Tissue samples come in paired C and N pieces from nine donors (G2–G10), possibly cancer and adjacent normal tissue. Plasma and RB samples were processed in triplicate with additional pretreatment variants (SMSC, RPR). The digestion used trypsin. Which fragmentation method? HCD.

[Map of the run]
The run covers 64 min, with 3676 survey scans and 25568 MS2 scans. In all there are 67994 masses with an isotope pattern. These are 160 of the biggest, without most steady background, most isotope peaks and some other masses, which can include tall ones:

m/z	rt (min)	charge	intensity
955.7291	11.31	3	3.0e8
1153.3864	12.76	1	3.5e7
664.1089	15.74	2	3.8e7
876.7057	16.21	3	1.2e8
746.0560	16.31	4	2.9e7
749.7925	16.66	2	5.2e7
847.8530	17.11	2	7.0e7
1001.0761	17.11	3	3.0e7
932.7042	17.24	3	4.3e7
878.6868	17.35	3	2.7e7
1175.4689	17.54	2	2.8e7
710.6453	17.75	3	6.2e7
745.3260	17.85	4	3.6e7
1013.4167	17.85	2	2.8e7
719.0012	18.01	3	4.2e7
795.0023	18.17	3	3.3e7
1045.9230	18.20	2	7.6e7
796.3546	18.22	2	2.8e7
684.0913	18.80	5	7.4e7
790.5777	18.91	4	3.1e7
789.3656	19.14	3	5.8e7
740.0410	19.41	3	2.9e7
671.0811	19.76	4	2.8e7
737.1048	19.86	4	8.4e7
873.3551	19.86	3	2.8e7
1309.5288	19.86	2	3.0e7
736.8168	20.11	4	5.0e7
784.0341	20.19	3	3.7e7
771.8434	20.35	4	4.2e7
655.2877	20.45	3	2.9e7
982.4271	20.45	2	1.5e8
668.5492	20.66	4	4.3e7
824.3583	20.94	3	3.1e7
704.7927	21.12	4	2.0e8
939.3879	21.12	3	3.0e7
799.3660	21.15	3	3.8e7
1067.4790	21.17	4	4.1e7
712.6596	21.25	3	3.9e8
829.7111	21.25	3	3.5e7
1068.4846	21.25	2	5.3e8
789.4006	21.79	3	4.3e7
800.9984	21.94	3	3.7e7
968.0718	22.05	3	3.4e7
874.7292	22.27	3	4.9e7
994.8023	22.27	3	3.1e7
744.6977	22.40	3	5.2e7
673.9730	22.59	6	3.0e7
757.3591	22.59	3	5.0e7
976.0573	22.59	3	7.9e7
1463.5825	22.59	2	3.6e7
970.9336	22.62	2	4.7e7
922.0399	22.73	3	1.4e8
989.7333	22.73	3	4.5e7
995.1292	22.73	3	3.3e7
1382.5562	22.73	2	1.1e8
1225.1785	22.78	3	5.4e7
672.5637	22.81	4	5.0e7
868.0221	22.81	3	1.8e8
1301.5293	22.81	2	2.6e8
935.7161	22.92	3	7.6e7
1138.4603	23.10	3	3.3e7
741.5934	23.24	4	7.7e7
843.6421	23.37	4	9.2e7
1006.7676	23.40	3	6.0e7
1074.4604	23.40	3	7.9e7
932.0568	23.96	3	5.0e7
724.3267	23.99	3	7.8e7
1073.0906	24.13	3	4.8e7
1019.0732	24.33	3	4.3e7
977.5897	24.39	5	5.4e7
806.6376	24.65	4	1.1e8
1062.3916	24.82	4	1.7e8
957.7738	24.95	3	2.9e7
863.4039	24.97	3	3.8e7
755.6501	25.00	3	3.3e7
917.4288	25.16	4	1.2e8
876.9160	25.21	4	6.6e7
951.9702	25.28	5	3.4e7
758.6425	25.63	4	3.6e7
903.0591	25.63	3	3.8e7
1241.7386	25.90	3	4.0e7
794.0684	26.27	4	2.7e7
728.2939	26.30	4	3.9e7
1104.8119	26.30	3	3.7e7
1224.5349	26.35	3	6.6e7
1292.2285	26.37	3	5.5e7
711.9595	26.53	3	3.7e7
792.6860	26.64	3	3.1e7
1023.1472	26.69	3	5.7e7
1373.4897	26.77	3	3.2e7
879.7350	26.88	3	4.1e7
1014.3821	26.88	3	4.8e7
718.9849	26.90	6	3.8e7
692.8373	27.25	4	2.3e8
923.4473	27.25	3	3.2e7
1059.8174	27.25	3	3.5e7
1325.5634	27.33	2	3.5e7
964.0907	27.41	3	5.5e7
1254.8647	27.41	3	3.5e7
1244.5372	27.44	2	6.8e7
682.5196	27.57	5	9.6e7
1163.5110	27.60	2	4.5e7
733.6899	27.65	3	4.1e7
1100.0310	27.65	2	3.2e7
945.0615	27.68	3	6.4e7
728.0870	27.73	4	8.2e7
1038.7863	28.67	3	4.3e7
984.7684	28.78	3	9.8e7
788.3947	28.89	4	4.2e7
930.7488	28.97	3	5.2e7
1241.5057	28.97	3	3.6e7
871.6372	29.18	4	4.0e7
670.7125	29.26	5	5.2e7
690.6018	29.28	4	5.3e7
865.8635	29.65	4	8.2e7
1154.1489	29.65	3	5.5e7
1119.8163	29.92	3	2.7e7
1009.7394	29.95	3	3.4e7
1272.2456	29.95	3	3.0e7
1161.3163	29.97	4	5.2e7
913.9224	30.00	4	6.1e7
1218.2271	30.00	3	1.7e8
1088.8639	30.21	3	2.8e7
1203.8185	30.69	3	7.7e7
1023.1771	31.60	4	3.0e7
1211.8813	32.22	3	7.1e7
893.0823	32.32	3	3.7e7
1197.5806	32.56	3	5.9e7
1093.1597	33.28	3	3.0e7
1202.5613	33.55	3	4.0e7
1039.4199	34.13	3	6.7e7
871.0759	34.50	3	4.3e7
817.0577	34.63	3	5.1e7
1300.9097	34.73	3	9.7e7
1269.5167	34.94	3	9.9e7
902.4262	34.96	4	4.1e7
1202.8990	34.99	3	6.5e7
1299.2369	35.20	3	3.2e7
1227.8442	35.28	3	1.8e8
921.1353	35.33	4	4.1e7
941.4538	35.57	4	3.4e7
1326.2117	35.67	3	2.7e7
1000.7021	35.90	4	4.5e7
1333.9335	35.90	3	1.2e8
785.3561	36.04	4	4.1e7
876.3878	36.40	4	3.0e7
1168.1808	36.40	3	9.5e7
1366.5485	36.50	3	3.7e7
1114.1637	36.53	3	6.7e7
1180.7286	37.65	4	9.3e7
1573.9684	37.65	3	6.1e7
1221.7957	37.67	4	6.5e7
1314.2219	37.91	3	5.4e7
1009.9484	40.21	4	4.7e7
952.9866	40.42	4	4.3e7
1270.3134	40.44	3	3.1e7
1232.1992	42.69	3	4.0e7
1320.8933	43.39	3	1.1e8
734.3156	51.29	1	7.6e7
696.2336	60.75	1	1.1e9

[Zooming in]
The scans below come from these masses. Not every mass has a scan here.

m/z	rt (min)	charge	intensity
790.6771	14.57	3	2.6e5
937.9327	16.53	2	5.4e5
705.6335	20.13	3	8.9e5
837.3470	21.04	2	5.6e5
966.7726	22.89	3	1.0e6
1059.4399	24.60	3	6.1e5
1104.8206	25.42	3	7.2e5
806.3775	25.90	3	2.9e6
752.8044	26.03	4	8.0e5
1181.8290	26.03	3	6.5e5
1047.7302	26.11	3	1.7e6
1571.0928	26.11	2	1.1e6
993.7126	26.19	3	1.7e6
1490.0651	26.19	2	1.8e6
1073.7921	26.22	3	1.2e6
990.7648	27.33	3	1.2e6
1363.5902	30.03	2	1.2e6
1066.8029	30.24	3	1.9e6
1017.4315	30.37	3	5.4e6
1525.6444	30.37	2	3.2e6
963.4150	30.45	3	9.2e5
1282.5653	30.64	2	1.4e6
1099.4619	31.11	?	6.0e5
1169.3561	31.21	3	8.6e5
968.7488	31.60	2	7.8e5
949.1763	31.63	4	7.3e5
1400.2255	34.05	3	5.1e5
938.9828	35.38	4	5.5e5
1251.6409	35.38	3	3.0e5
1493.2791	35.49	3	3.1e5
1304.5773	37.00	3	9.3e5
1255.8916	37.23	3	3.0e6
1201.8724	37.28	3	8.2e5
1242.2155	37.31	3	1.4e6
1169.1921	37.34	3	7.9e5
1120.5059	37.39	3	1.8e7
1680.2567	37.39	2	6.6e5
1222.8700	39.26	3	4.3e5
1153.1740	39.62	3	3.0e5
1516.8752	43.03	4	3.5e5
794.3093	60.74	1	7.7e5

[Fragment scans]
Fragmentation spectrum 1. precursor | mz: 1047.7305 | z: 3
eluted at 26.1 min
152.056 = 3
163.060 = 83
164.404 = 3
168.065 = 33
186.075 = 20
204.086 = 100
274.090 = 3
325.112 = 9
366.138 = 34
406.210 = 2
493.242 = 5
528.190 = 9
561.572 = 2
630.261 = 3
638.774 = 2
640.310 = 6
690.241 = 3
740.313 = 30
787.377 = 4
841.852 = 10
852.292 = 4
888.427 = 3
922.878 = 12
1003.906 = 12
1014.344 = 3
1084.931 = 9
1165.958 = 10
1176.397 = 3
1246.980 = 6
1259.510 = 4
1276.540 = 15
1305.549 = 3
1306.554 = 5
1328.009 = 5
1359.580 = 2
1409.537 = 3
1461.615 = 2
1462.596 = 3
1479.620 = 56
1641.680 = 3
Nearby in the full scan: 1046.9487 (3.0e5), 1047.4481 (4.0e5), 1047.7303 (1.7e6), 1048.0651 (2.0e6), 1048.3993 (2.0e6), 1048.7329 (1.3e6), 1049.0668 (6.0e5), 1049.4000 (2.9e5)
Putative peptide: NNC[Carbamidomethyl]TFFSC[Carbamidomethyl]VK with an N-glycan of about 1865 Da, composition not settled
Posterior probability: 0.90
Fragment ions:
168.065  HexNAc-2H2O
186.075  HexNAc-H2O
204.086  HexNAc
366.138  HexHexNAc
406.210  y3
493.242  y4
528.190  Hex2HexNAc
561.572  Y2+++
638.774  Y0++
640.310  y5
740.313  Y1++
787.377  y6
841.852  Y2++
888.427  y7
922.878  Y3++
1003.906  Y4++
1014.344  b8-NH3
1084.931  Y5++
1276.540  Y0
1479.620  Y1

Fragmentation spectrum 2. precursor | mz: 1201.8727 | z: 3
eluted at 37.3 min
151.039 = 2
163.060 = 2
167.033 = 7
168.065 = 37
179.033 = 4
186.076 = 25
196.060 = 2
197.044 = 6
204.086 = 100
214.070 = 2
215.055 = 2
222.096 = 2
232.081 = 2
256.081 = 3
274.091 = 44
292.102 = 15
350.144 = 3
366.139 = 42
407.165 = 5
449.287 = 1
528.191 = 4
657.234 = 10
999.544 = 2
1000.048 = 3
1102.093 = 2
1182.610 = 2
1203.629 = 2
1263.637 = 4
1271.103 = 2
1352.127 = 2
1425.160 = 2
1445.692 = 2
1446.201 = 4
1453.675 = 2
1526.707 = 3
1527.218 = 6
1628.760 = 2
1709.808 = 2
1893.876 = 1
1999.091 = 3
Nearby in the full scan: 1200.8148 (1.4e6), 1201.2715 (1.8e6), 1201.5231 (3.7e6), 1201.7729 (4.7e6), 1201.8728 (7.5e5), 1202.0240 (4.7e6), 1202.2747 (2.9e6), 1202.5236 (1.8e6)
Putative peptide: no reliable match

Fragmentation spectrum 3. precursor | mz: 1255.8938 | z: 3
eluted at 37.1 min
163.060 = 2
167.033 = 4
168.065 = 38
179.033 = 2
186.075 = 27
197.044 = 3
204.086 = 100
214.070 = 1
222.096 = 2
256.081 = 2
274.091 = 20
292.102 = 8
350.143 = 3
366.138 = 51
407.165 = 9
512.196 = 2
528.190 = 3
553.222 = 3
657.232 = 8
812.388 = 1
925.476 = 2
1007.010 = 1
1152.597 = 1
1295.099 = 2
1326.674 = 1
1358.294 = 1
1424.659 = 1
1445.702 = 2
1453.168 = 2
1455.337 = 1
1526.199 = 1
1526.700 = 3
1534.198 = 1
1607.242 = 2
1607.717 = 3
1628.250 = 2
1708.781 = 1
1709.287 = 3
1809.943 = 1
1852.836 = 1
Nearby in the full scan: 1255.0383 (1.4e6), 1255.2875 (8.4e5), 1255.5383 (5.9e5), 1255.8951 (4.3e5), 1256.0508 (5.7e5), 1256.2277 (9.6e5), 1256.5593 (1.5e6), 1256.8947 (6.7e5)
Putative peptide: LNDTTLQVLNTWYTK plus an N-glycan near 1956 Da; its composition is open
Posterior probability: 0.90
Fragment ions:
168.065  HexNAc-2H2O
186.075  HexNAc-H2O
204.086  HexNAc
366.138  HexHexNAc
512.196  HexHexNAcFuc
528.190  Hex2HexNAc
812.388  y6
925.476  y7
1007.010  Y1++
1152.597  y9
1809.943  Y0

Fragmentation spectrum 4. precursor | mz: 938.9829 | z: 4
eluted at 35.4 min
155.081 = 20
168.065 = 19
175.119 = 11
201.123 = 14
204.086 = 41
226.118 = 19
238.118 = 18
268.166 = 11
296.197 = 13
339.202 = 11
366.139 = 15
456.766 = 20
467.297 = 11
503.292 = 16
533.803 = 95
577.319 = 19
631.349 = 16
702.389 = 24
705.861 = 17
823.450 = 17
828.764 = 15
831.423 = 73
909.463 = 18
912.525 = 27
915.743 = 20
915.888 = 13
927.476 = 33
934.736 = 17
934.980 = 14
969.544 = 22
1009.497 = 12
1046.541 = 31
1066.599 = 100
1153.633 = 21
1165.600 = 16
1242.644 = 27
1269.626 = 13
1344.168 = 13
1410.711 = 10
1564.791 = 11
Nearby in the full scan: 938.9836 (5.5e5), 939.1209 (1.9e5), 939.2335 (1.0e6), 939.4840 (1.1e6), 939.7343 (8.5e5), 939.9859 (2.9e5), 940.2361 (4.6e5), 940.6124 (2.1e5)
Putative peptide: VTLEGPSATAPASSPGLAKPQMPPGPC[Carbamidomethyl]SPGPLAQLQSR
Posterior probability: 0.90
Fragment ions:
155.081  internal-GP
175.119  y1
201.123  b2
226.118  internal-PQ
268.166  internal-PGL
296.197  b3-H2O
339.202  internal-PGLA
456.766  y8++
467.297  internal-PGLAK
503.292  y4
533.803  y10++
577.319  y11++
631.349  y5
702.389  y6
705.861  y13++
828.764  y24+++
831.423  y16++
909.463  b10-H2O
912.525  y8
927.476  b10
969.544  y9
1009.497  y19++
1046.541  b22++
1066.599  y10
1153.633  y11
1165.600  y22++
1242.644  y24++
1269.626  b14
1344.168  b28++
1410.711  y13
1564.791  y15

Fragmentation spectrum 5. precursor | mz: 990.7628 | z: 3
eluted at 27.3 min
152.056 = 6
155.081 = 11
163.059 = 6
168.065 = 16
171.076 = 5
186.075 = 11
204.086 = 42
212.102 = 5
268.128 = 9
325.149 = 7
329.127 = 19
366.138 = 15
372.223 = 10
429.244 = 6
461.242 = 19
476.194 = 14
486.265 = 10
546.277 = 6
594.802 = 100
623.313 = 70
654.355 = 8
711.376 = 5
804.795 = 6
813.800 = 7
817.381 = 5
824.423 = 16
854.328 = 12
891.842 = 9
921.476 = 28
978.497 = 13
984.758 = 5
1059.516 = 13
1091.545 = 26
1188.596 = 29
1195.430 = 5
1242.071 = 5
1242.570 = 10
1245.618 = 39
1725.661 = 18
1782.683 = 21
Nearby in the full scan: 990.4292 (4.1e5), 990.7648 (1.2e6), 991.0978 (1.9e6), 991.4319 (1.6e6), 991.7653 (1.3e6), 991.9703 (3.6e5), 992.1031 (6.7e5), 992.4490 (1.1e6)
Putative peptide: C[Carbamidomethyl]PAFPNSC[Carbamidomethyl]TC[Carbamidomethyl]TQDSVGPP[Oxidation]GPP[Oxidation]GPAGGPGAK
Posterior probability: 0.40
Fragment ions:
155.081  internal-GP
171.076  internal-P[Oxidation]G
212.102  internal-PN
268.128  internal-GPP[Oxidation]
325.149  internal-GPP[Oxidation]G
329.127  b3
372.223  y4
429.244  y5
461.242  y11++
476.194  b4
486.265  y6
546.277  y13++
594.802  y14++
623.313  y15++
654.355  y8
711.376  y9
824.423  y10
921.476  y11
978.497  y12
984.758  p-H2O+++
1091.545  y13
1188.596  y14
1195.430  b10
1245.618  y15
1725.661  b15
1782.683  b16

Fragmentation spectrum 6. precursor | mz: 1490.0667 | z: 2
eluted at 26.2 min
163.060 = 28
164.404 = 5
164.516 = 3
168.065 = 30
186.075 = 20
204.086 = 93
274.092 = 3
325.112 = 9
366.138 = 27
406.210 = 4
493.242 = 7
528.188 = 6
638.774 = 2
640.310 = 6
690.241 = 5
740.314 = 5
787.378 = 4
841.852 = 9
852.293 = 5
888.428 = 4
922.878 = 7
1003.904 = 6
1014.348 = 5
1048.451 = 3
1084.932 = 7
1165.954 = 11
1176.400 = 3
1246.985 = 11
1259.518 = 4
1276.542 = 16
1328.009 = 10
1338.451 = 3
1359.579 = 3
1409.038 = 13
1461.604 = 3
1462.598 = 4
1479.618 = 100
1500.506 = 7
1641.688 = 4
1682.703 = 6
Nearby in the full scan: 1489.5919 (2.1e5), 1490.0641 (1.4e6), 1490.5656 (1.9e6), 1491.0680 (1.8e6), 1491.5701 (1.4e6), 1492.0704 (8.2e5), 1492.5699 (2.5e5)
Putative peptide: NNC[Carbamidomethyl]TFFSC[Carbamidomethyl]VK, glycosylated (about 1703 Da of glycan, composition uncertain)
Posterior probability: 0.90
Fragment ions:
168.065  HexNAc-2H2O
186.075  HexNAc-H2O
204.086  HexNAc
366.138  HexHexNAc
406.210  y3
493.242  y4
528.188  Hex2HexNAc
638.774  Y0++
640.310  y5
740.314  Y1++
787.378  y6
841.852  Y2++
888.428  y7
922.878  Y3++
1003.904  Y4++
1014.348  b8-NH3
1048.451  y8
1084.932  Y5++
1276.542  Y0
1479.618  Y1
1682.703  Y2

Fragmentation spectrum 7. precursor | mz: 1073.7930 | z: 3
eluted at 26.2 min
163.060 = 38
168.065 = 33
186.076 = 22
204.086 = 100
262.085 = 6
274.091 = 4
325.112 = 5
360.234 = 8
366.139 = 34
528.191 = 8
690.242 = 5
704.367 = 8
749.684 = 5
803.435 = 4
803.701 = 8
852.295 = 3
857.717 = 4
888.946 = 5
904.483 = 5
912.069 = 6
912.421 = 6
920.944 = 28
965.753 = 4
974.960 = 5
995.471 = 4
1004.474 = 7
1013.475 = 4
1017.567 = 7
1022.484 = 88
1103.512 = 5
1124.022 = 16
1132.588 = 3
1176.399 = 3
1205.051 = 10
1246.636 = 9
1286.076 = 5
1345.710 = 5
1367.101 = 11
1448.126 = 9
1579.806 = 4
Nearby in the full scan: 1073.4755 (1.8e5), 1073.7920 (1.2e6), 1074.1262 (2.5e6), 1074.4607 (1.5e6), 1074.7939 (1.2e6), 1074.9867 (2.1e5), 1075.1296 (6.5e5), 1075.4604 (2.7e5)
Putative peptide: NM[Oxidation]SFVNDLTVTQDGRK with an N-glycan of about 1378 Da, composition not settled
Posterior probability: 0.90
Fragment ions:
168.065  HexNAc-2H2O
186.076  HexNAc-H2O
204.086  HexNAc
262.085  b2
360.234  y3
366.139  HexHexNAc
528.191  Hex2HexNAc
704.367  y6
749.684  Y2+++
803.435  y7
803.701  Y3+++
857.717  Y4+++
904.483  y8
920.944  Y0++
1017.567  y9
1022.484  Y1++
1124.022  Y2++
1132.588  y10
1205.051  Y3++
1246.636  y11
1286.076  Y4++
1345.710  y12
1367.101  Y5++
1579.806  y14

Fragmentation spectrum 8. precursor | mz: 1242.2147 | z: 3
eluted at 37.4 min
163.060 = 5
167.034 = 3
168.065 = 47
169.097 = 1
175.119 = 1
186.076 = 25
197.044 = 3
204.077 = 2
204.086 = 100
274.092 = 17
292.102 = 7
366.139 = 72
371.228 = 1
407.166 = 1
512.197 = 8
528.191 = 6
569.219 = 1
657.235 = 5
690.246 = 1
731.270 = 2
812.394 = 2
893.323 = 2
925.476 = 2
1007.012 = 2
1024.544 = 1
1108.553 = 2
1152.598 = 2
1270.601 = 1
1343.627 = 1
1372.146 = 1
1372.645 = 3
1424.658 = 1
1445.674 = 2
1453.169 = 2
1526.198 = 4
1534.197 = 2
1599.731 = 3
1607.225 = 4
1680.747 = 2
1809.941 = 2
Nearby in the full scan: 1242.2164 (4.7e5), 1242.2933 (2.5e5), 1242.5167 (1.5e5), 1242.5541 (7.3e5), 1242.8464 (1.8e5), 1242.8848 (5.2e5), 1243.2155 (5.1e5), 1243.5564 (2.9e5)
Putative peptide: LNDTTLQVLNTWYTK with an N-glycan of about 1915 Da, composition not settled
Posterior probability: 0.90
Fragment ions:
168.065  HexNAc-2H2O
186.076  HexNAc-H2O
204.086  HexNAc
366.139  HexHexNAc
512.197  HexHexNAcFuc
528.191  Hex2HexNAc
812.394  y6
925.476  y7
1007.012  Y1++
1024.544  y8
1108.553  Y2++
1152.598  y9
1270.601  Y4++
1809.941  Y0

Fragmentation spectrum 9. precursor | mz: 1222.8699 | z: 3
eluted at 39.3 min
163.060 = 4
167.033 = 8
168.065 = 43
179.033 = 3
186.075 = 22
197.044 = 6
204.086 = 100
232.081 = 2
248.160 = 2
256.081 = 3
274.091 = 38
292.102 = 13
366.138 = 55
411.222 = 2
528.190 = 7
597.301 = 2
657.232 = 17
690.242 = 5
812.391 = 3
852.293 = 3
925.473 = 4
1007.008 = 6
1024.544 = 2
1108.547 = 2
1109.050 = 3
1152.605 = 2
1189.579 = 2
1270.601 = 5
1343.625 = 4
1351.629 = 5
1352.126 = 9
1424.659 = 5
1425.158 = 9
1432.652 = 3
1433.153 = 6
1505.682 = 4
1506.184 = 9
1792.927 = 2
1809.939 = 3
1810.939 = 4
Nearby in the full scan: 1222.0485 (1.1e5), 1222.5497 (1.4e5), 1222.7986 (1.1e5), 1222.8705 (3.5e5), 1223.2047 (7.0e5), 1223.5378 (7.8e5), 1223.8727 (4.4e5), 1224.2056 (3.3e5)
Putative peptide: LNDTTLQVLNTWYTK with an N-glycan of about 1857 Da, composition not settled
Posterior probability: 0.90
Fragment ions:
168.065  HexNAc-2H2O
186.075  HexNAc-H2O
204.086  HexNAc
248.160  y2
274.091  NeuAc-H2O
292.102  NeuAc
366.138  HexHexNAc
411.222  y3
528.190  Hex2HexNAc
597.301  y4
657.232  HexHexNAcNeuAc
812.391  y6
925.473  y7
1007.008  Y1++
1024.544  y8
1108.547  Y2++
1109.050  Y2++ 13C
1152.605  y9
1189.579  Y3++
1270.601  Y4++
1351.629  Y5++
1352.126  Y5++ 13C
1809.939  Y0
1810.939  Y0 13C

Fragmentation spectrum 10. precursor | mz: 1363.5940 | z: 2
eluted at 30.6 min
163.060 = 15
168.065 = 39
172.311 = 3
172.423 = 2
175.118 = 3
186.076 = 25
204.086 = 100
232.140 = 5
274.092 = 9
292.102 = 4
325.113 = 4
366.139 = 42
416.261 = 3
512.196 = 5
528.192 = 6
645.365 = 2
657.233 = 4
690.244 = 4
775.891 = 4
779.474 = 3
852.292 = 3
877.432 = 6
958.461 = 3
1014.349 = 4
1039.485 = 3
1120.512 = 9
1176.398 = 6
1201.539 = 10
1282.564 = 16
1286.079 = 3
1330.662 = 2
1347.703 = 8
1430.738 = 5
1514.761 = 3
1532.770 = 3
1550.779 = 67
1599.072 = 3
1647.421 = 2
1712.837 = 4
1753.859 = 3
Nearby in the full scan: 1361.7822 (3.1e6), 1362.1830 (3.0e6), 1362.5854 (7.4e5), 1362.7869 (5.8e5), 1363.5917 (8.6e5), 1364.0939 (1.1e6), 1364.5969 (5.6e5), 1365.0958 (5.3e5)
Putative peptide: ALGFENATQALGR, glycosylated (about 1378 Da of glycan, composition uncertain)
Posterior probability: 0.90
Fragment ions:
168.065  HexNAc-2H2O
175.118  y1
186.076  HexNAc-H2O
204.086  HexNAc
232.140  y2
366.139  HexHexNAc
416.261  y4
528.192  Hex2HexNAc
645.365  y6
775.891  Y1++
877.432  Y2++
958.461  Y3++
1039.485  Y4++
1120.512  Y5++
1347.703  Y0
1550.779  Y1
1753.859  Y2

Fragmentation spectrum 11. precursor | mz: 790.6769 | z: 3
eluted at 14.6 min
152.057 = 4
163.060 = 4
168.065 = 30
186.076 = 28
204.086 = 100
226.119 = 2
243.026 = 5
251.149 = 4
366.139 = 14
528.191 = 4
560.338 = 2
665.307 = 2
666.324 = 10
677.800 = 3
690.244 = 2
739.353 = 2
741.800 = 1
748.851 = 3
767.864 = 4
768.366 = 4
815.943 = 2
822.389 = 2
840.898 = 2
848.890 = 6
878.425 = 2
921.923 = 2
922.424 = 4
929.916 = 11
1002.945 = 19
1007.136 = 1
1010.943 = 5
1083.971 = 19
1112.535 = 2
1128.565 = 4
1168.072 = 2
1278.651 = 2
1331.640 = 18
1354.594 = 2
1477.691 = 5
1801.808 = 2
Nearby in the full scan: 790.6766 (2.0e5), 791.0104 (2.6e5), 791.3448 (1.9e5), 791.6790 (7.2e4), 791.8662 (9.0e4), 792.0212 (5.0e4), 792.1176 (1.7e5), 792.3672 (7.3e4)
Putative peptide: IHN[Glycan:HexNAc3Hex3Fuc1]VTASDSGK
Posterior probability: 0.90
Fragment ions:
168.065  HexNAc-2H2O
186.076  HexNAc-H2O
204.086  HexNAc
251.149  b2
366.139  HexHexNAc
528.191  Hex2HexNAc
665.307  y7
666.324  Y1++
739.353  Y1+Fuc++
767.864  Y2++
768.366  Y2++ 13C
840.898  Y2+Fuc++
848.890  Y3++
878.425  y9
929.916  Y4++
1010.943  Y5++
1128.565  Y0
1331.640  Y1
1477.691  Y1+Fuc

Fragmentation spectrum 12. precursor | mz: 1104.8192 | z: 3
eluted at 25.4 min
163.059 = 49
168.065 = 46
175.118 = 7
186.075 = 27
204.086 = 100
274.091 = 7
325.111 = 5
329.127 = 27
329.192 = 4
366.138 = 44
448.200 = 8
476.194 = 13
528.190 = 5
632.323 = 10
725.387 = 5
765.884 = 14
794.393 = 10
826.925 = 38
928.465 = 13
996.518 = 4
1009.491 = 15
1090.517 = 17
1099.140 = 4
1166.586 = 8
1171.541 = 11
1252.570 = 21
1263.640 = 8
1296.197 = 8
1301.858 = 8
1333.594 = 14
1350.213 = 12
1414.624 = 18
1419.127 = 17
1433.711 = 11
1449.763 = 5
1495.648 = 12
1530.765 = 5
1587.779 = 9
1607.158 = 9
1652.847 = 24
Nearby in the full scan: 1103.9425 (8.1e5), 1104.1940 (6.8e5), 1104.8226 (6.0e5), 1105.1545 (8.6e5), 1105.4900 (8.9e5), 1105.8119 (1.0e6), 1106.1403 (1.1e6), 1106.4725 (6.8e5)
Putative peptide: C[Carbamidomethyl]PAFPNSC[Carbamidomethyl]TC[Carbamidomethyl]TQDSVGPP[Oxidation]GPP[Oxidation]GP[Oxidation]AGGP[Oxidation]GAKGPR
Posterior probability: 0.35
Fragment ions:
175.118  y1
329.127  b3
329.192  y3
448.200  a4
476.194  b4
632.323  y14++
765.884  y17++
794.393  y18++
996.518  y11
1099.140  p-NH3+++
1166.586  y13
1263.640  y14
1419.127  y29++
1433.711  y16
1530.765  y17
1587.779  y18

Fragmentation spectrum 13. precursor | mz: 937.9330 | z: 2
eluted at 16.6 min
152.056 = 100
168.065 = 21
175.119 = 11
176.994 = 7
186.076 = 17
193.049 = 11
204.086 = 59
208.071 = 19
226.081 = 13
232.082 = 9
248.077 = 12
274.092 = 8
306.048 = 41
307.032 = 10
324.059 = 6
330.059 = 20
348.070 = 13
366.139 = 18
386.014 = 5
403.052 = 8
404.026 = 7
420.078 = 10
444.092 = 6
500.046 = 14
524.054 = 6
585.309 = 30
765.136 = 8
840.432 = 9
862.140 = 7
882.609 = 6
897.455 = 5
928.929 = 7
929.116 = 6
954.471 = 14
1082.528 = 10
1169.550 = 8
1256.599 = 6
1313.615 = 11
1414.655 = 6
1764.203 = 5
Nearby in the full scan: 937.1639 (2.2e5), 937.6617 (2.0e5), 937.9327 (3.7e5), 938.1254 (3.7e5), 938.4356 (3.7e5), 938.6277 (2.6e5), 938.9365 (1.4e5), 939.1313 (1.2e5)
Putative peptide: GSGTGTTGSSGAGGPGTPGGAQR
Posterior probability: 0.90
Fragment ions:
175.119  y1
585.309  y6
840.432  y9
897.455  y10
928.929  p-H2O++
954.471  y11
1082.528  y13
1169.550  y14
1256.599  y15
1313.615  y16
1414.655  y17

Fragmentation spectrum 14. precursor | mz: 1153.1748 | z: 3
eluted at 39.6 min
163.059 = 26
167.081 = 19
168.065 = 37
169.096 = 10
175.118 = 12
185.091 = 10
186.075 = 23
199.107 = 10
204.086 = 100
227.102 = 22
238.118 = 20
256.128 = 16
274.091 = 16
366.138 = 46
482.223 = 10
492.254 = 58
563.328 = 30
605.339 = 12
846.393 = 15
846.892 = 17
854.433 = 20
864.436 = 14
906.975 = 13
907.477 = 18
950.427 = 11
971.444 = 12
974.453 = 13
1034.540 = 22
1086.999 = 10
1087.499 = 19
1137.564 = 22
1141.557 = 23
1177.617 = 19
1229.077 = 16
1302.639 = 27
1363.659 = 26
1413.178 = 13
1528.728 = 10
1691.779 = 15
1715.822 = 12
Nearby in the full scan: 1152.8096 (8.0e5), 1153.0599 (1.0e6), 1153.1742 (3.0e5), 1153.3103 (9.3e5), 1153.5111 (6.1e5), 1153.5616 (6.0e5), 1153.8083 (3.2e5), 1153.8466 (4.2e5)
Putative peptide: none found

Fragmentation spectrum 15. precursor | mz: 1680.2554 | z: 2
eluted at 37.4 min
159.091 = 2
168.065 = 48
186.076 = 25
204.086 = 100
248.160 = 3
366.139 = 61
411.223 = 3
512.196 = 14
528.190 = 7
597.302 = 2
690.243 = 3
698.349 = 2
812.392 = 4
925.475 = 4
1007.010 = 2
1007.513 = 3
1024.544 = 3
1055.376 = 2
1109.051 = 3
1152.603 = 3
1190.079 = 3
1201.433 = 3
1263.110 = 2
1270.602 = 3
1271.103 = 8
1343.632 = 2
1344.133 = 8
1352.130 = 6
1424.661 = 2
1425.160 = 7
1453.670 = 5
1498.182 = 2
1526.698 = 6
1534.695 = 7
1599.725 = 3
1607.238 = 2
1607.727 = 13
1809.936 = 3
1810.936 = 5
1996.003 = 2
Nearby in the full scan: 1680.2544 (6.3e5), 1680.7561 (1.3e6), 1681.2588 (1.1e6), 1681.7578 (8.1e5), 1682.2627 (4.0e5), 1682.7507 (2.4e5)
Putative peptide: LNDTTLQVLNTWYTK, glycosylated (about 1550 Da of glycan, composition uncertain)
Posterior probability: 0.90
Fragment ions:
159.091  imm. W
168.065  HexNAc-2H2O
186.076  HexNAc-H2O
204.086  HexNAc
248.160  y2
366.139  HexHexNAc
411.223  y3
512.196  HexHexNAcFuc
528.190  Hex2HexNAc
597.302  y4
698.349  y5
812.392  y6
925.475  y7
1007.010  Y1++
1007.513  y8-NH3
1024.544  y8
1152.603  y9
1270.602  Y4++
1809.936  Y0
1810.936  Y0 13C

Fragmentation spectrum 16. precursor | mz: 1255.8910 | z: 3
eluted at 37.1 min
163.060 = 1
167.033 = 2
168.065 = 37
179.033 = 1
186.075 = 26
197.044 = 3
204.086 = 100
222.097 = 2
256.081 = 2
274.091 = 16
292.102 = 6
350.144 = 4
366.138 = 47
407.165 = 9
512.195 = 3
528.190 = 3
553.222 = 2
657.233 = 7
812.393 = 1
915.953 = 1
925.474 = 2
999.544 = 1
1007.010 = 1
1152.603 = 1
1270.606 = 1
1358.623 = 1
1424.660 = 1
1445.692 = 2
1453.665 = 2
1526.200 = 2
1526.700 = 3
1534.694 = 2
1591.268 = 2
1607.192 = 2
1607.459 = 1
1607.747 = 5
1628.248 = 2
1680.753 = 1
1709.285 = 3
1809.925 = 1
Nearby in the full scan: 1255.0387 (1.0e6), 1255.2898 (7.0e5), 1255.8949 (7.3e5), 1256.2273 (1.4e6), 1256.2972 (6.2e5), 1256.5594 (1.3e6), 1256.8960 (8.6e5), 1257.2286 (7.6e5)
Putative peptide: LNDTTLQVLNTWYTK, glycosylated (about 1956 Da of glycan, composition uncertain)
Posterior probability: 0.90
Fragment ions:
168.065  HexNAc-2H2O
186.075  HexNAc-H2O
204.086  HexNAc
366.138  HexHexNAc
512.195  HexHexNAcFuc
528.190  Hex2HexNAc
812.393  y6
925.474  y7
1007.010  Y1++
1152.603  y9
1270.606  Y4++
1809.925  Y0

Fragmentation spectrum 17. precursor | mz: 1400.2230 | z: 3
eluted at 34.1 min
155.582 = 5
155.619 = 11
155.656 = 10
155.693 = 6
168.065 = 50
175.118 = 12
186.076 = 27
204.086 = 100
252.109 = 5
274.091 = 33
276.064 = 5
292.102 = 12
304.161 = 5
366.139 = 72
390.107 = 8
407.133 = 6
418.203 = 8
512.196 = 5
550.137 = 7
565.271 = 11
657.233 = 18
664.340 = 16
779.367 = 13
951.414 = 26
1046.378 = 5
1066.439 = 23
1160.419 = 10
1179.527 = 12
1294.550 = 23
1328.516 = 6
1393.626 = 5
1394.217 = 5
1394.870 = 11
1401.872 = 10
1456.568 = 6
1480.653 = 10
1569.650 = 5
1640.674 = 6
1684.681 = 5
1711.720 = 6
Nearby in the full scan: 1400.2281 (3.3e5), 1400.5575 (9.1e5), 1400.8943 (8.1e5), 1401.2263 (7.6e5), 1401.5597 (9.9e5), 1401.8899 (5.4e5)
Putative peptide: C[Carbamidomethyl]DNC[Carbamidomethyl]PYVHNPAQIDTDNN[Deamidated]GEGDAC[Carbamidomethyl]SVDIDGDDVFNER
Posterior probability: 0.75
Other candidates: C[Carbamidomethyl]DNC[Carbamidomethyl]PYVHNPAQIDTDN[Deamidated]NGEGDAC[Carbamidomethyl]SVDIDGDDVFNER (0.15)
Fragment ions (top candidate):
175.118  y1
276.064  b2
304.161  y2
390.107  b3
418.203  y3
550.137  b4
565.271  y4
664.340  y5
779.367  y6
951.414  y8
1046.378  b8
1066.439  y9
1160.419  b9
1179.527  y10
1294.550  y11
1328.516  b11
1393.626  y12
1394.217  p-H2O+++
1456.568  b12
1480.653  y13
1569.650  b13
1640.674  y14
1684.681  b14
1711.720  y15

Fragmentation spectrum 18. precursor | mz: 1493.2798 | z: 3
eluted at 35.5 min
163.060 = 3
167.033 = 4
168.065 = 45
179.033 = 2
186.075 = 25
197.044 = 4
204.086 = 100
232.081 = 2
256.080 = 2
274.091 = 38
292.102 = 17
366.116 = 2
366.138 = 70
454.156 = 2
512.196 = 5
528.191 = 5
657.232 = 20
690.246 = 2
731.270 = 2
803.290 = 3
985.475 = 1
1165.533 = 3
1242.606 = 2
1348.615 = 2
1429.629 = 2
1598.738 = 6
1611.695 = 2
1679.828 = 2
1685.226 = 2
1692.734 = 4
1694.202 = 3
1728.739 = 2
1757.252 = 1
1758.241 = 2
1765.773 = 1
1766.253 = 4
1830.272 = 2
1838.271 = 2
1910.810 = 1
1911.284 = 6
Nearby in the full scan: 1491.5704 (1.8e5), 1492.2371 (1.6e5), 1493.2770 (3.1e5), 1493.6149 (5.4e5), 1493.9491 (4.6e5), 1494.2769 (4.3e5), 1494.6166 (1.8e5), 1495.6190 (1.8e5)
Putative peptide: no peptide assigned

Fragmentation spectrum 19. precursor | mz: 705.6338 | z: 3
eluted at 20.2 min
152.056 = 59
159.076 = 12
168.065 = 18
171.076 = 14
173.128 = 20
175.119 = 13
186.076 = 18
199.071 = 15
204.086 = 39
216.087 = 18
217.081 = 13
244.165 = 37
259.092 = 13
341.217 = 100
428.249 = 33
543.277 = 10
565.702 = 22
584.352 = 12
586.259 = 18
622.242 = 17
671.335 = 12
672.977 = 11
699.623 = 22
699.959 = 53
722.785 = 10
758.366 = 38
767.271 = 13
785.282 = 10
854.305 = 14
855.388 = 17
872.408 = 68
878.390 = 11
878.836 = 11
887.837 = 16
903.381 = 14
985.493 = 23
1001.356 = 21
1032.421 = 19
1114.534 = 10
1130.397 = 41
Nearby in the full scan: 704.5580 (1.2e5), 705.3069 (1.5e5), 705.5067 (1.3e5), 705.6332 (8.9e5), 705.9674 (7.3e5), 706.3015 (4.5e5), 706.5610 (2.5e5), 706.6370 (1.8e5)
Putative peptide: RSASS[Phospho]DTSEELNSQDSPPK
Posterior probability: 0.40
Other candidates: RSAS[Phospho]SDTSEELNSQDSPPK (0.35); RS[Phospho]ASSDTSEELNSQDSPPK (0.25)
Fragment ions (top candidate):
159.076  internal-SA
199.071  internal-DT-H2O
217.081  internal-DT
244.165  y2
259.092  internal-EE
341.217  y3
428.249  y4
543.277  y5
565.702  b10++
586.259  b6-H3PO4
622.242  b11++
671.335  y6
672.977  p-H3PO4+++
699.623  p-H2O+++
699.959  p-NH3+++
722.785  b13++
758.366  y7
767.271  b7-H2O
785.282  b7
854.305  b8-H2O
855.388  y8-NH3
872.408  y8
878.836  b16-H2O++
887.837  b16++
903.381  b9-H3PO4
985.493  y9
1001.356  b9
1032.421  b10-H3PO4
1114.534  y10
1130.397  b10

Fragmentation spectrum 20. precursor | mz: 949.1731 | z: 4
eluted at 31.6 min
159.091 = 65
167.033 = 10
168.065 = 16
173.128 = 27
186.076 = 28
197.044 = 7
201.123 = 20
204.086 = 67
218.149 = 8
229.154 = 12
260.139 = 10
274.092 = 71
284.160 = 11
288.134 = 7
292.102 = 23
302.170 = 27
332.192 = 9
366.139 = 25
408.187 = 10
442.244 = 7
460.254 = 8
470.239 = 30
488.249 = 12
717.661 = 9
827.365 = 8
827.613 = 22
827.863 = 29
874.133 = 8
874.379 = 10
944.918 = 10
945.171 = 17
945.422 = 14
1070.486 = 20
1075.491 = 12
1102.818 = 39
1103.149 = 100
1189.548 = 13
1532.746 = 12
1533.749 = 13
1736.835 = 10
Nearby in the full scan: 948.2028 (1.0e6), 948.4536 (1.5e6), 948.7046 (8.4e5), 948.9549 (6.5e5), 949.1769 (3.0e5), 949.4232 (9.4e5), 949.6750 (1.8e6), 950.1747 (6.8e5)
Putative peptide: SLTWPPSGS[Phospho]PSHAGTTPPENGLSEHPC[Carbamidomethyl]ETEQINAK
Posterior probability: 0.30
Other candidates: SLTWPPSGSPSHAGTT[Phospho]PPENGLSEHPC[Carbamidomethyl]ETEQINAK (0.10); SLTWPPS[Phospho]GSPSHAGTTPPENGLSEHPC[Carbamidomethyl]ETEQINAK (0.05); SLTWPPSGSPS[Phospho]HAGTTPPENGLSEHPC[Carbamidomethyl]ETEQINAK (0.05)
Fragment ions (top candidate):
159.091  imm. W
173.128  a2
201.123  b2
218.149  y2
284.160  b3-H2O
302.170  b3
332.192  y3
460.254  a4
470.239  b4-H2O
488.249  b4
944.918  p-NH3++++
945.171  p-NH3++++ 13C
945.422  p-NH3++++ 13C2
1075.491  y19++
1102.818  y31+++
1103.149  y31+++ 13C
1189.548  y10

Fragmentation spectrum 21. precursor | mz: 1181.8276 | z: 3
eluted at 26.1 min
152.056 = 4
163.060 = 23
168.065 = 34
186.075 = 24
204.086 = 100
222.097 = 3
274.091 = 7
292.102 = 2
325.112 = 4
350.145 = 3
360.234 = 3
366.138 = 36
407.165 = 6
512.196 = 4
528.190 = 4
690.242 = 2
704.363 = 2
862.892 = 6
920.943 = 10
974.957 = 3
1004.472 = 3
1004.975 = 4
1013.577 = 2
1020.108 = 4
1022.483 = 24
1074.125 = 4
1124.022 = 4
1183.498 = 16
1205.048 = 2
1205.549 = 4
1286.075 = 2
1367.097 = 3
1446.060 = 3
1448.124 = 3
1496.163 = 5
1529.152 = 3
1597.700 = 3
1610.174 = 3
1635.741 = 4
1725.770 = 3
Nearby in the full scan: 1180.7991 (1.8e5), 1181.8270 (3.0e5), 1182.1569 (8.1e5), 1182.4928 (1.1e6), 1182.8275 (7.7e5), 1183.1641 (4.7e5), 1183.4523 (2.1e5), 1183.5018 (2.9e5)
Putative peptide: no reliable match

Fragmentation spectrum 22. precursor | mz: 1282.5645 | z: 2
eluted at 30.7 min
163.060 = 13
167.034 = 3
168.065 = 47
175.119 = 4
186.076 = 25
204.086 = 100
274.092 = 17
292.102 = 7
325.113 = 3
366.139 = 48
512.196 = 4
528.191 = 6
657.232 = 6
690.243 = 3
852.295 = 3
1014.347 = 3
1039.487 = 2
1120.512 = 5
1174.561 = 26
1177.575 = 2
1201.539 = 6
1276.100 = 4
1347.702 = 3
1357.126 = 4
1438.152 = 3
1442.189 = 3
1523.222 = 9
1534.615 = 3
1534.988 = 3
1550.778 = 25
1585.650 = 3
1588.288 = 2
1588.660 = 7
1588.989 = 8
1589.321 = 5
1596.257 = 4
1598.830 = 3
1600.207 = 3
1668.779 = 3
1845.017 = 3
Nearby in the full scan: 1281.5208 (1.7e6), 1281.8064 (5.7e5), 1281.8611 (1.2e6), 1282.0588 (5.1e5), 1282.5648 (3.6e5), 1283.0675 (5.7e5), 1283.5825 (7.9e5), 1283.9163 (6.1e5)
Putative peptide: unidentified

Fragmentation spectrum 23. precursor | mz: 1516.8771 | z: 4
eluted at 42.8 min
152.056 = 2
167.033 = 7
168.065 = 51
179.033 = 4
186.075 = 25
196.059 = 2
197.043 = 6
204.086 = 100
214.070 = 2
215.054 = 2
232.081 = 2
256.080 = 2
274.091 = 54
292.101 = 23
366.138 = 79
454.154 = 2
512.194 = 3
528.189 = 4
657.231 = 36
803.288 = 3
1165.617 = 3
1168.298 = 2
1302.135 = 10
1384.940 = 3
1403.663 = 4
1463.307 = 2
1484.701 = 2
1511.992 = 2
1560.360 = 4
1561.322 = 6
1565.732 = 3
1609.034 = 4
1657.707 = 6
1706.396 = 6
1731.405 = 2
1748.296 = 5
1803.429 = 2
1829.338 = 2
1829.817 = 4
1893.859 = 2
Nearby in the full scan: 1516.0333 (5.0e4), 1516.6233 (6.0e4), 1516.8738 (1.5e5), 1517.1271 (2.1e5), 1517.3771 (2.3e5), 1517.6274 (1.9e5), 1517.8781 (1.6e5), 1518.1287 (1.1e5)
Putative peptide: unassigned

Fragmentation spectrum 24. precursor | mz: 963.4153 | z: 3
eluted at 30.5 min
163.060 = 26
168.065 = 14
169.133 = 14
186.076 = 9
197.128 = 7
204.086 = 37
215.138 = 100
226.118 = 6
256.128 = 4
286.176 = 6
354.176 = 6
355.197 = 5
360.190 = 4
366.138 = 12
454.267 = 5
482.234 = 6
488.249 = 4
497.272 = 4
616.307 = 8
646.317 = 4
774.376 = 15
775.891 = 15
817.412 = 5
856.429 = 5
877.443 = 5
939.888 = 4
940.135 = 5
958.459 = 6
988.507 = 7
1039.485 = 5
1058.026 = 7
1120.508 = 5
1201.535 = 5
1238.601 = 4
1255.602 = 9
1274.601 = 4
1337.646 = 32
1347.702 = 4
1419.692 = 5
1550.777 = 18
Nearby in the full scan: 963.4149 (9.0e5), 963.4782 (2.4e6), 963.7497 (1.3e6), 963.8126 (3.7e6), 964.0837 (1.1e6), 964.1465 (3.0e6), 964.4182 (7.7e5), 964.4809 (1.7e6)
Putative peptide: no confident match

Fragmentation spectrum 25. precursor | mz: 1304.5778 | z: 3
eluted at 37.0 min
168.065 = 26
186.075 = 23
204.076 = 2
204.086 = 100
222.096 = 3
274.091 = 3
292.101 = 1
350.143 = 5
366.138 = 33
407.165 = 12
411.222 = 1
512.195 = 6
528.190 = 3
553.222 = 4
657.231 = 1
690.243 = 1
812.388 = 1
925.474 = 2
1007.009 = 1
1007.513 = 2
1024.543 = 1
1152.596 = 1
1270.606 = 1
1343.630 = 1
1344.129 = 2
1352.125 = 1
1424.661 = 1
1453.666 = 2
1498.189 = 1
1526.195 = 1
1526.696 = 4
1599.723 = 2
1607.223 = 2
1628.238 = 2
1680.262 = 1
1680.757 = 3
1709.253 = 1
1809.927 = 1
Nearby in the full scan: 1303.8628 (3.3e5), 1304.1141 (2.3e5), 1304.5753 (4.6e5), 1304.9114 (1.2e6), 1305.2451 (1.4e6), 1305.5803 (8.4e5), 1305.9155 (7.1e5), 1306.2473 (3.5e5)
Putative peptide: LN[Glycan:HexNAc5Hex4Fuc1NeuAc1]DTTLQVLNTWYTK via the M+1 peak
Posterior probability: 0.90
Fragment ions:
168.065  HexNAc-2H2O
186.075  HexNAc-H2O
204.086  HexNAc
274.091  NeuAc-H2O
292.101  NeuAc
366.138  HexHexNAc
411.222  y3
512.195  HexHexNAcFuc
528.190  Hex2HexNAc
657.231  HexHexNAcNeuAc
812.388  y6
925.474  y7
1007.009  Y1++
1007.513  y8-NH3
1024.543  y8
1152.596  y9
1270.606  Y4++
1809.927  Y0

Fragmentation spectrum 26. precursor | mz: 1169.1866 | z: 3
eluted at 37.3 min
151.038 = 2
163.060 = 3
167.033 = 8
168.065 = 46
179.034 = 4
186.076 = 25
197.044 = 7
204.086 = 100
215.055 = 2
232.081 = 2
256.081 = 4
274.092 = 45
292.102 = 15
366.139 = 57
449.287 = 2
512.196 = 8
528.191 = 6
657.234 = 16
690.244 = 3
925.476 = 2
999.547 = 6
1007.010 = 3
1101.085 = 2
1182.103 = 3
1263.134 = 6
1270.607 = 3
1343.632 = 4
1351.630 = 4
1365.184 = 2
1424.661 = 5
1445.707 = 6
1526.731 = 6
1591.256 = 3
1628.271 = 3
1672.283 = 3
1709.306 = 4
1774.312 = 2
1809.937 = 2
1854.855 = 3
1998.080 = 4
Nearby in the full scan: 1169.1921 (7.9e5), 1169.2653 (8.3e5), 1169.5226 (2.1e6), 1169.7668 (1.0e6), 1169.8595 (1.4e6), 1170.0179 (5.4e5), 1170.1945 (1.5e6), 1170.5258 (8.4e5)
Putative peptide: unassigned

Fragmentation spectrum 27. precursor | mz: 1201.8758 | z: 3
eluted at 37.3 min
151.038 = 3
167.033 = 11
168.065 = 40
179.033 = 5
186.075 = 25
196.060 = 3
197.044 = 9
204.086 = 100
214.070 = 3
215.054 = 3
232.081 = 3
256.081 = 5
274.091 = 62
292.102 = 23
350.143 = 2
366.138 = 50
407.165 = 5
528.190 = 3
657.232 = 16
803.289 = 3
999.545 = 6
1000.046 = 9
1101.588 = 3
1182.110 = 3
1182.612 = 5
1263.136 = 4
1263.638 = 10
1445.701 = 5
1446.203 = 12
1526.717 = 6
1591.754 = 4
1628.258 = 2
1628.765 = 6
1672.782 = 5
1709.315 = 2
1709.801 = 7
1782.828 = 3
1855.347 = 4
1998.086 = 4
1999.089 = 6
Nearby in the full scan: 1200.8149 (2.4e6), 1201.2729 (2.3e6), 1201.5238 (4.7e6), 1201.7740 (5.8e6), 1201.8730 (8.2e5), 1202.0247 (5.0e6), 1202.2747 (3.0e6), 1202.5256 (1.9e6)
Putative peptide: unidentified

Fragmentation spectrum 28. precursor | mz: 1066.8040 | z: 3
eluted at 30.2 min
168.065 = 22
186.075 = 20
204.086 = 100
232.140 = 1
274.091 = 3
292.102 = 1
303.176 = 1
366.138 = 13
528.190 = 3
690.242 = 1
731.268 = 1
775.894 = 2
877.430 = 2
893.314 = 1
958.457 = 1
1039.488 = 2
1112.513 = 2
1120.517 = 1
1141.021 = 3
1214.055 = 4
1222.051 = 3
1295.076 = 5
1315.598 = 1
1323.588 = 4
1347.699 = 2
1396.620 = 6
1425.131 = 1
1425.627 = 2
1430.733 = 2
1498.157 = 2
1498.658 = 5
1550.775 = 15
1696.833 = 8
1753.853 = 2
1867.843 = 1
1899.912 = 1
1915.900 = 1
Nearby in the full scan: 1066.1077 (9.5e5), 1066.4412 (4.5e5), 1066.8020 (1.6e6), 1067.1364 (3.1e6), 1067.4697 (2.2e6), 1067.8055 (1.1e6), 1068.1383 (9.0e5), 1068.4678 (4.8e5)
Putative peptide: no peptide assigned

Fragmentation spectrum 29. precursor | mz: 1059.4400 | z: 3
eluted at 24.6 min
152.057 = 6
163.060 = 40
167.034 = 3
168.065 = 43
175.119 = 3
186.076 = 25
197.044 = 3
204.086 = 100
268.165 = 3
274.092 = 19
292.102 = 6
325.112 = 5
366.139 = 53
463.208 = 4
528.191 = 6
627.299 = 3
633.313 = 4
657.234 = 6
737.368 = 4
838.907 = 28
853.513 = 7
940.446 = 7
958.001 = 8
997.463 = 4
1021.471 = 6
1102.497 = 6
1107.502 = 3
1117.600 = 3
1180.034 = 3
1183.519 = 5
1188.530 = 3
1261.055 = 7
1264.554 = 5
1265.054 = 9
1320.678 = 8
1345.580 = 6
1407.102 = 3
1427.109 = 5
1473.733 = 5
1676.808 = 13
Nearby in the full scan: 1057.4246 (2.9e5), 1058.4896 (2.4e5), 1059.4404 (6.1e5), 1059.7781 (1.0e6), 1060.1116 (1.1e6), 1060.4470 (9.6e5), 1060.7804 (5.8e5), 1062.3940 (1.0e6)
Putative peptide: APVVNC[Carbamidomethyl]SIAVC[Carbamidomethyl]QR, glycosylated (about 1703 Da of glycan, composition uncertain)
Posterior probability: 0.90
Fragment ions:
168.065  HexNAc-2H2O
175.119  y1
186.076  HexNAc-H2O
204.086  HexNAc
268.165  b3
366.139  HexHexNAc
463.208  y3
528.191  Hex2HexNAc
627.299  Y2+++
633.313  y5
737.368  Y0++
838.907  Y1++
940.446  Y2++
1021.471  Y3++
1102.497  Y4++
1107.502  y9
1183.519  Y5++
1473.733  Y0
1676.808  Y1

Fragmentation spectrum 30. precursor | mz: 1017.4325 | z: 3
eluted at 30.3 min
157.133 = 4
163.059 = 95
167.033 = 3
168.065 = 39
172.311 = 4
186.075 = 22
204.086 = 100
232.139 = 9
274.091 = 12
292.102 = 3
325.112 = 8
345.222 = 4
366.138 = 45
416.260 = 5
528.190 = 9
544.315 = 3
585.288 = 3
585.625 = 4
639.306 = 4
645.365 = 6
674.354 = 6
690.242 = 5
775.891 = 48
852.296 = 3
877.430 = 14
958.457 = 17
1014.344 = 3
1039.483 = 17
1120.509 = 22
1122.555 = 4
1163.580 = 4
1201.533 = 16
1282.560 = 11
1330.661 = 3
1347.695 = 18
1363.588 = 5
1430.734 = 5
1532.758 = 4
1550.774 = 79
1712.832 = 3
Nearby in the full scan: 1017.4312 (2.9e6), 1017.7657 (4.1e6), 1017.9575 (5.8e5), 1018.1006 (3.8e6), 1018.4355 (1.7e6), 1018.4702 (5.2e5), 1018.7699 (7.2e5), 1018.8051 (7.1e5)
Putative peptide: ALGFENATQALGR with an N-glycan of about 1703 Da, composition not settled
Posterior probability: 0.90
Fragment ions:
157.133  a2
168.065  HexNAc-2H2O
186.075  HexNAc-H2O
204.086  HexNAc
232.139  y2
345.222  y3
366.138  HexHexNAc
416.260  y4
528.190  Hex2HexNAc
544.315  y5
585.288  Y2+++
585.625  Y2+++ 13C
639.306  Y3+++
645.365  y6
674.354  Y0++
775.891  Y1++
877.430  Y2++
958.457  Y3++
1039.483  Y4++
1120.509  Y5++
1163.580  y11
1347.695  Y0
1550.774  Y1

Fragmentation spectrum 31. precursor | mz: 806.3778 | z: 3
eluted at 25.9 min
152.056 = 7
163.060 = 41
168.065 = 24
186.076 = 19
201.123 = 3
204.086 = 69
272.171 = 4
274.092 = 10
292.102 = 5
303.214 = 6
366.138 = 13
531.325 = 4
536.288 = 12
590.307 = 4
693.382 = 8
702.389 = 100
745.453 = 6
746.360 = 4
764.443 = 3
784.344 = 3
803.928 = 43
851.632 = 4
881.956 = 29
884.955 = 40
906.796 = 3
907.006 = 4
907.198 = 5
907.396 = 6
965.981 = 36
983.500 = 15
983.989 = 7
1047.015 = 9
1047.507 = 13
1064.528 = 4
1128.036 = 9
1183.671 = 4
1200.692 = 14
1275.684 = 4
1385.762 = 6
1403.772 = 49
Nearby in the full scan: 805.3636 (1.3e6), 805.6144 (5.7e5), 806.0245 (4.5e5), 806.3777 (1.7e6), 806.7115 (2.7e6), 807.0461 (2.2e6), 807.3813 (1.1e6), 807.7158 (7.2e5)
Putative peptide: EVNITIIDRK plus an N-glycan near 1216 Da; its composition is open
Posterior probability: 0.90
Fragment ions:
168.065  HexNAc-2H2O
186.076  HexNAc-H2O
201.123  a2
204.086  HexNAc
303.214  y2
366.138  HexHexNAc
531.325  y4
536.288  Y2+++
590.307  Y3+++
702.389  Y1++
745.453  y6
803.928  Y2++
884.955  Y3++
965.981  Y4++
1047.015  Y5++
1047.507  Y5++ 13C
1200.692  Y0
1403.772  Y1

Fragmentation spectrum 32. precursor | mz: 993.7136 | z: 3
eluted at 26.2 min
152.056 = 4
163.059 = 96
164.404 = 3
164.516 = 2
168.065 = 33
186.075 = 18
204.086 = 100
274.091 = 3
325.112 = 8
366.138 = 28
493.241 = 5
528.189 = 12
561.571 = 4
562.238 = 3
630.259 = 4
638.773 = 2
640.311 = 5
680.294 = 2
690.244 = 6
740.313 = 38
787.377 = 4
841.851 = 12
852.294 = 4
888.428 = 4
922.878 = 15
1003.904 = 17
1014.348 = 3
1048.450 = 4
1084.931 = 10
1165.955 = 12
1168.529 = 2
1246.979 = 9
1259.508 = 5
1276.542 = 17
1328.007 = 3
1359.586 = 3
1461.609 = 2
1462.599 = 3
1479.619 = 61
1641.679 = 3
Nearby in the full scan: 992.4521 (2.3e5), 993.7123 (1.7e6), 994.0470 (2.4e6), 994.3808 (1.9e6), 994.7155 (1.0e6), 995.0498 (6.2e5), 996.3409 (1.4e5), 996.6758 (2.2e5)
Putative peptide: NNC[Carbamidomethyl]TFFSC[Carbamidomethyl]VK, carrying an N-glycan of composition HexNAc2Hex8 (+1702.581 Da) at an undetermined site
Posterior probability: 0.90
Fragment ions:
168.065  HexNAc-2H2O
186.075  HexNAc-H2O
204.086  HexNAc
366.138  HexHexNAc
493.241  y4
528.189  Hex2HexNAc
561.571  Y2+++
638.773  Y0++
640.311  y5
740.313  Y1++
787.377  y6
841.851  Y2++
888.428  y7
922.878  Y3++
1003.904  Y4++
1014.348  b8-NH3
1048.450  y8
1084.931  Y5++
1276.542  Y0
1479.619  Y1

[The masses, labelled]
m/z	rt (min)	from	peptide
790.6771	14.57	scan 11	IHN[Glycan:HexNAc3Hex3Fuc1]VTASDSGK
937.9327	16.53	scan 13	GSGTGTTGSSGAGGPGTPGGAQR
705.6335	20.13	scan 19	RSASS[Phospho]DTSEELNSQDSPPK (site uncertain)
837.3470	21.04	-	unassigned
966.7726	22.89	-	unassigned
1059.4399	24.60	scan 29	APVVNC[Carbamidomethyl]SIAVC[Carbamidomethyl]QR plus an N-glycan near 1703 Da; its composition is open
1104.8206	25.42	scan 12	C[Carbamidomethyl]PAFPNSC[Carbamidomethyl]TC[Carbamidomethyl]TQDSVGPP[Oxidation]GPP[Oxidation]GP[Oxidation]AGGP[Oxidation]GAKGPR (only a guess)
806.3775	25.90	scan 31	EVNITIIDRK with an N-glycan of about 1216 Da, composition not settled
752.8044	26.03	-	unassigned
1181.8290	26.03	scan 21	unassigned
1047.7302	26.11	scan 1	NNC[Carbamidomethyl]TFFSC[Carbamidomethyl]VK carrying about 1865 Da of N-glycan of unsettled composition
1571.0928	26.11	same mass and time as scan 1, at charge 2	NNC[Carbamidomethyl]TFFSC[Carbamidomethyl]VK plus an N-glycan near 1865 Da; its composition is open
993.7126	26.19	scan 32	NNC[Carbamidomethyl]TFFSC[Carbamidomethyl]VK and an N-glycan of composition HexNAc2Hex8 (+1702.581 Da), position not fixed by the fragments
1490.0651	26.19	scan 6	NNC[Carbamidomethyl]TFFSC[Carbamidomethyl]VK plus an N-glycan near 1703 Da; its composition is open
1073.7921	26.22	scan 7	NM[Oxidation]SFVNDLTVTQDGRK with an N-glycan of about 1378 Da, composition not settled
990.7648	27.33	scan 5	C[Carbamidomethyl]PAFPNSC[Carbamidomethyl]TC[Carbamidomethyl]TQDSVGPP[Oxidation]GPP[Oxidation]GPAGGPGAK (only a guess)
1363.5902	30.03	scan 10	ALGFENATQALGR with an N-glycan of about 1378 Da, composition not settled
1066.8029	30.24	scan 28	unassigned
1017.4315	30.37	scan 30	ALGFENATQALGR with an N-glycan of about 1703 Da, composition not settled
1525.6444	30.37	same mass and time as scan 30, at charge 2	ALGFENATQALGR plus an N-glycan near 1703 Da; its composition is open
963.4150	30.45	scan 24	unassigned
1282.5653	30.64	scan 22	unassigned
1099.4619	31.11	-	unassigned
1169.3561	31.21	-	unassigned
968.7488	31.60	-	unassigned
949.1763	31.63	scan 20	SLTWPPSGS[Phospho]PSHAGTTPPENGLSEHPC[Carbamidomethyl]ETEQINAK (only a guess)
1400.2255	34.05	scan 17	C[Carbamidomethyl]DNC[Carbamidomethyl]PYVHNPAQIDTDNN[Deamidated]GEGDAC[Carbamidomethyl]SVDIDGDDVFNER (site uncertain)
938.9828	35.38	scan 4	VTLEGPSATAPASSPGLAKPQMPPGPC[Carbamidomethyl]SPGPLAQLQSR
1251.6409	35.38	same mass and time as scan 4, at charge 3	VTLEGPSATAPASSPGLAKPQMPPGPC[Carbamidomethyl]SPGPLAQLQSR
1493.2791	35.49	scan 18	unassigned
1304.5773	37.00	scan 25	LN[Glycan:HexNAc5Hex4Fuc1NeuAc1]DTTLQVLNTWYTK via the M+1 peak
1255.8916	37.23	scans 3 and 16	LNDTTLQVLNTWYTK, glycosylated (about 1956 Da of glycan, composition uncertain)
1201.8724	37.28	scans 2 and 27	unassigned
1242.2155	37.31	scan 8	LNDTTLQVLNTWYTK with an N-glycan of about 1915 Da, composition not settled
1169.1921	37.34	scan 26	unassigned
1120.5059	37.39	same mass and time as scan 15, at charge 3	LNDTTLQVLNTWYTK plus an N-glycan near 1550 Da; its composition is open
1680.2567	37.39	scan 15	LNDTTLQVLNTWYTK, glycosylated (about 1550 Da of glycan, composition uncertain)
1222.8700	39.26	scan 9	LNDTTLQVLNTWYTK carrying about 1857 Da of N-glycan of unsettled composition
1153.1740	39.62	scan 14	unassigned
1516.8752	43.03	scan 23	unassigned
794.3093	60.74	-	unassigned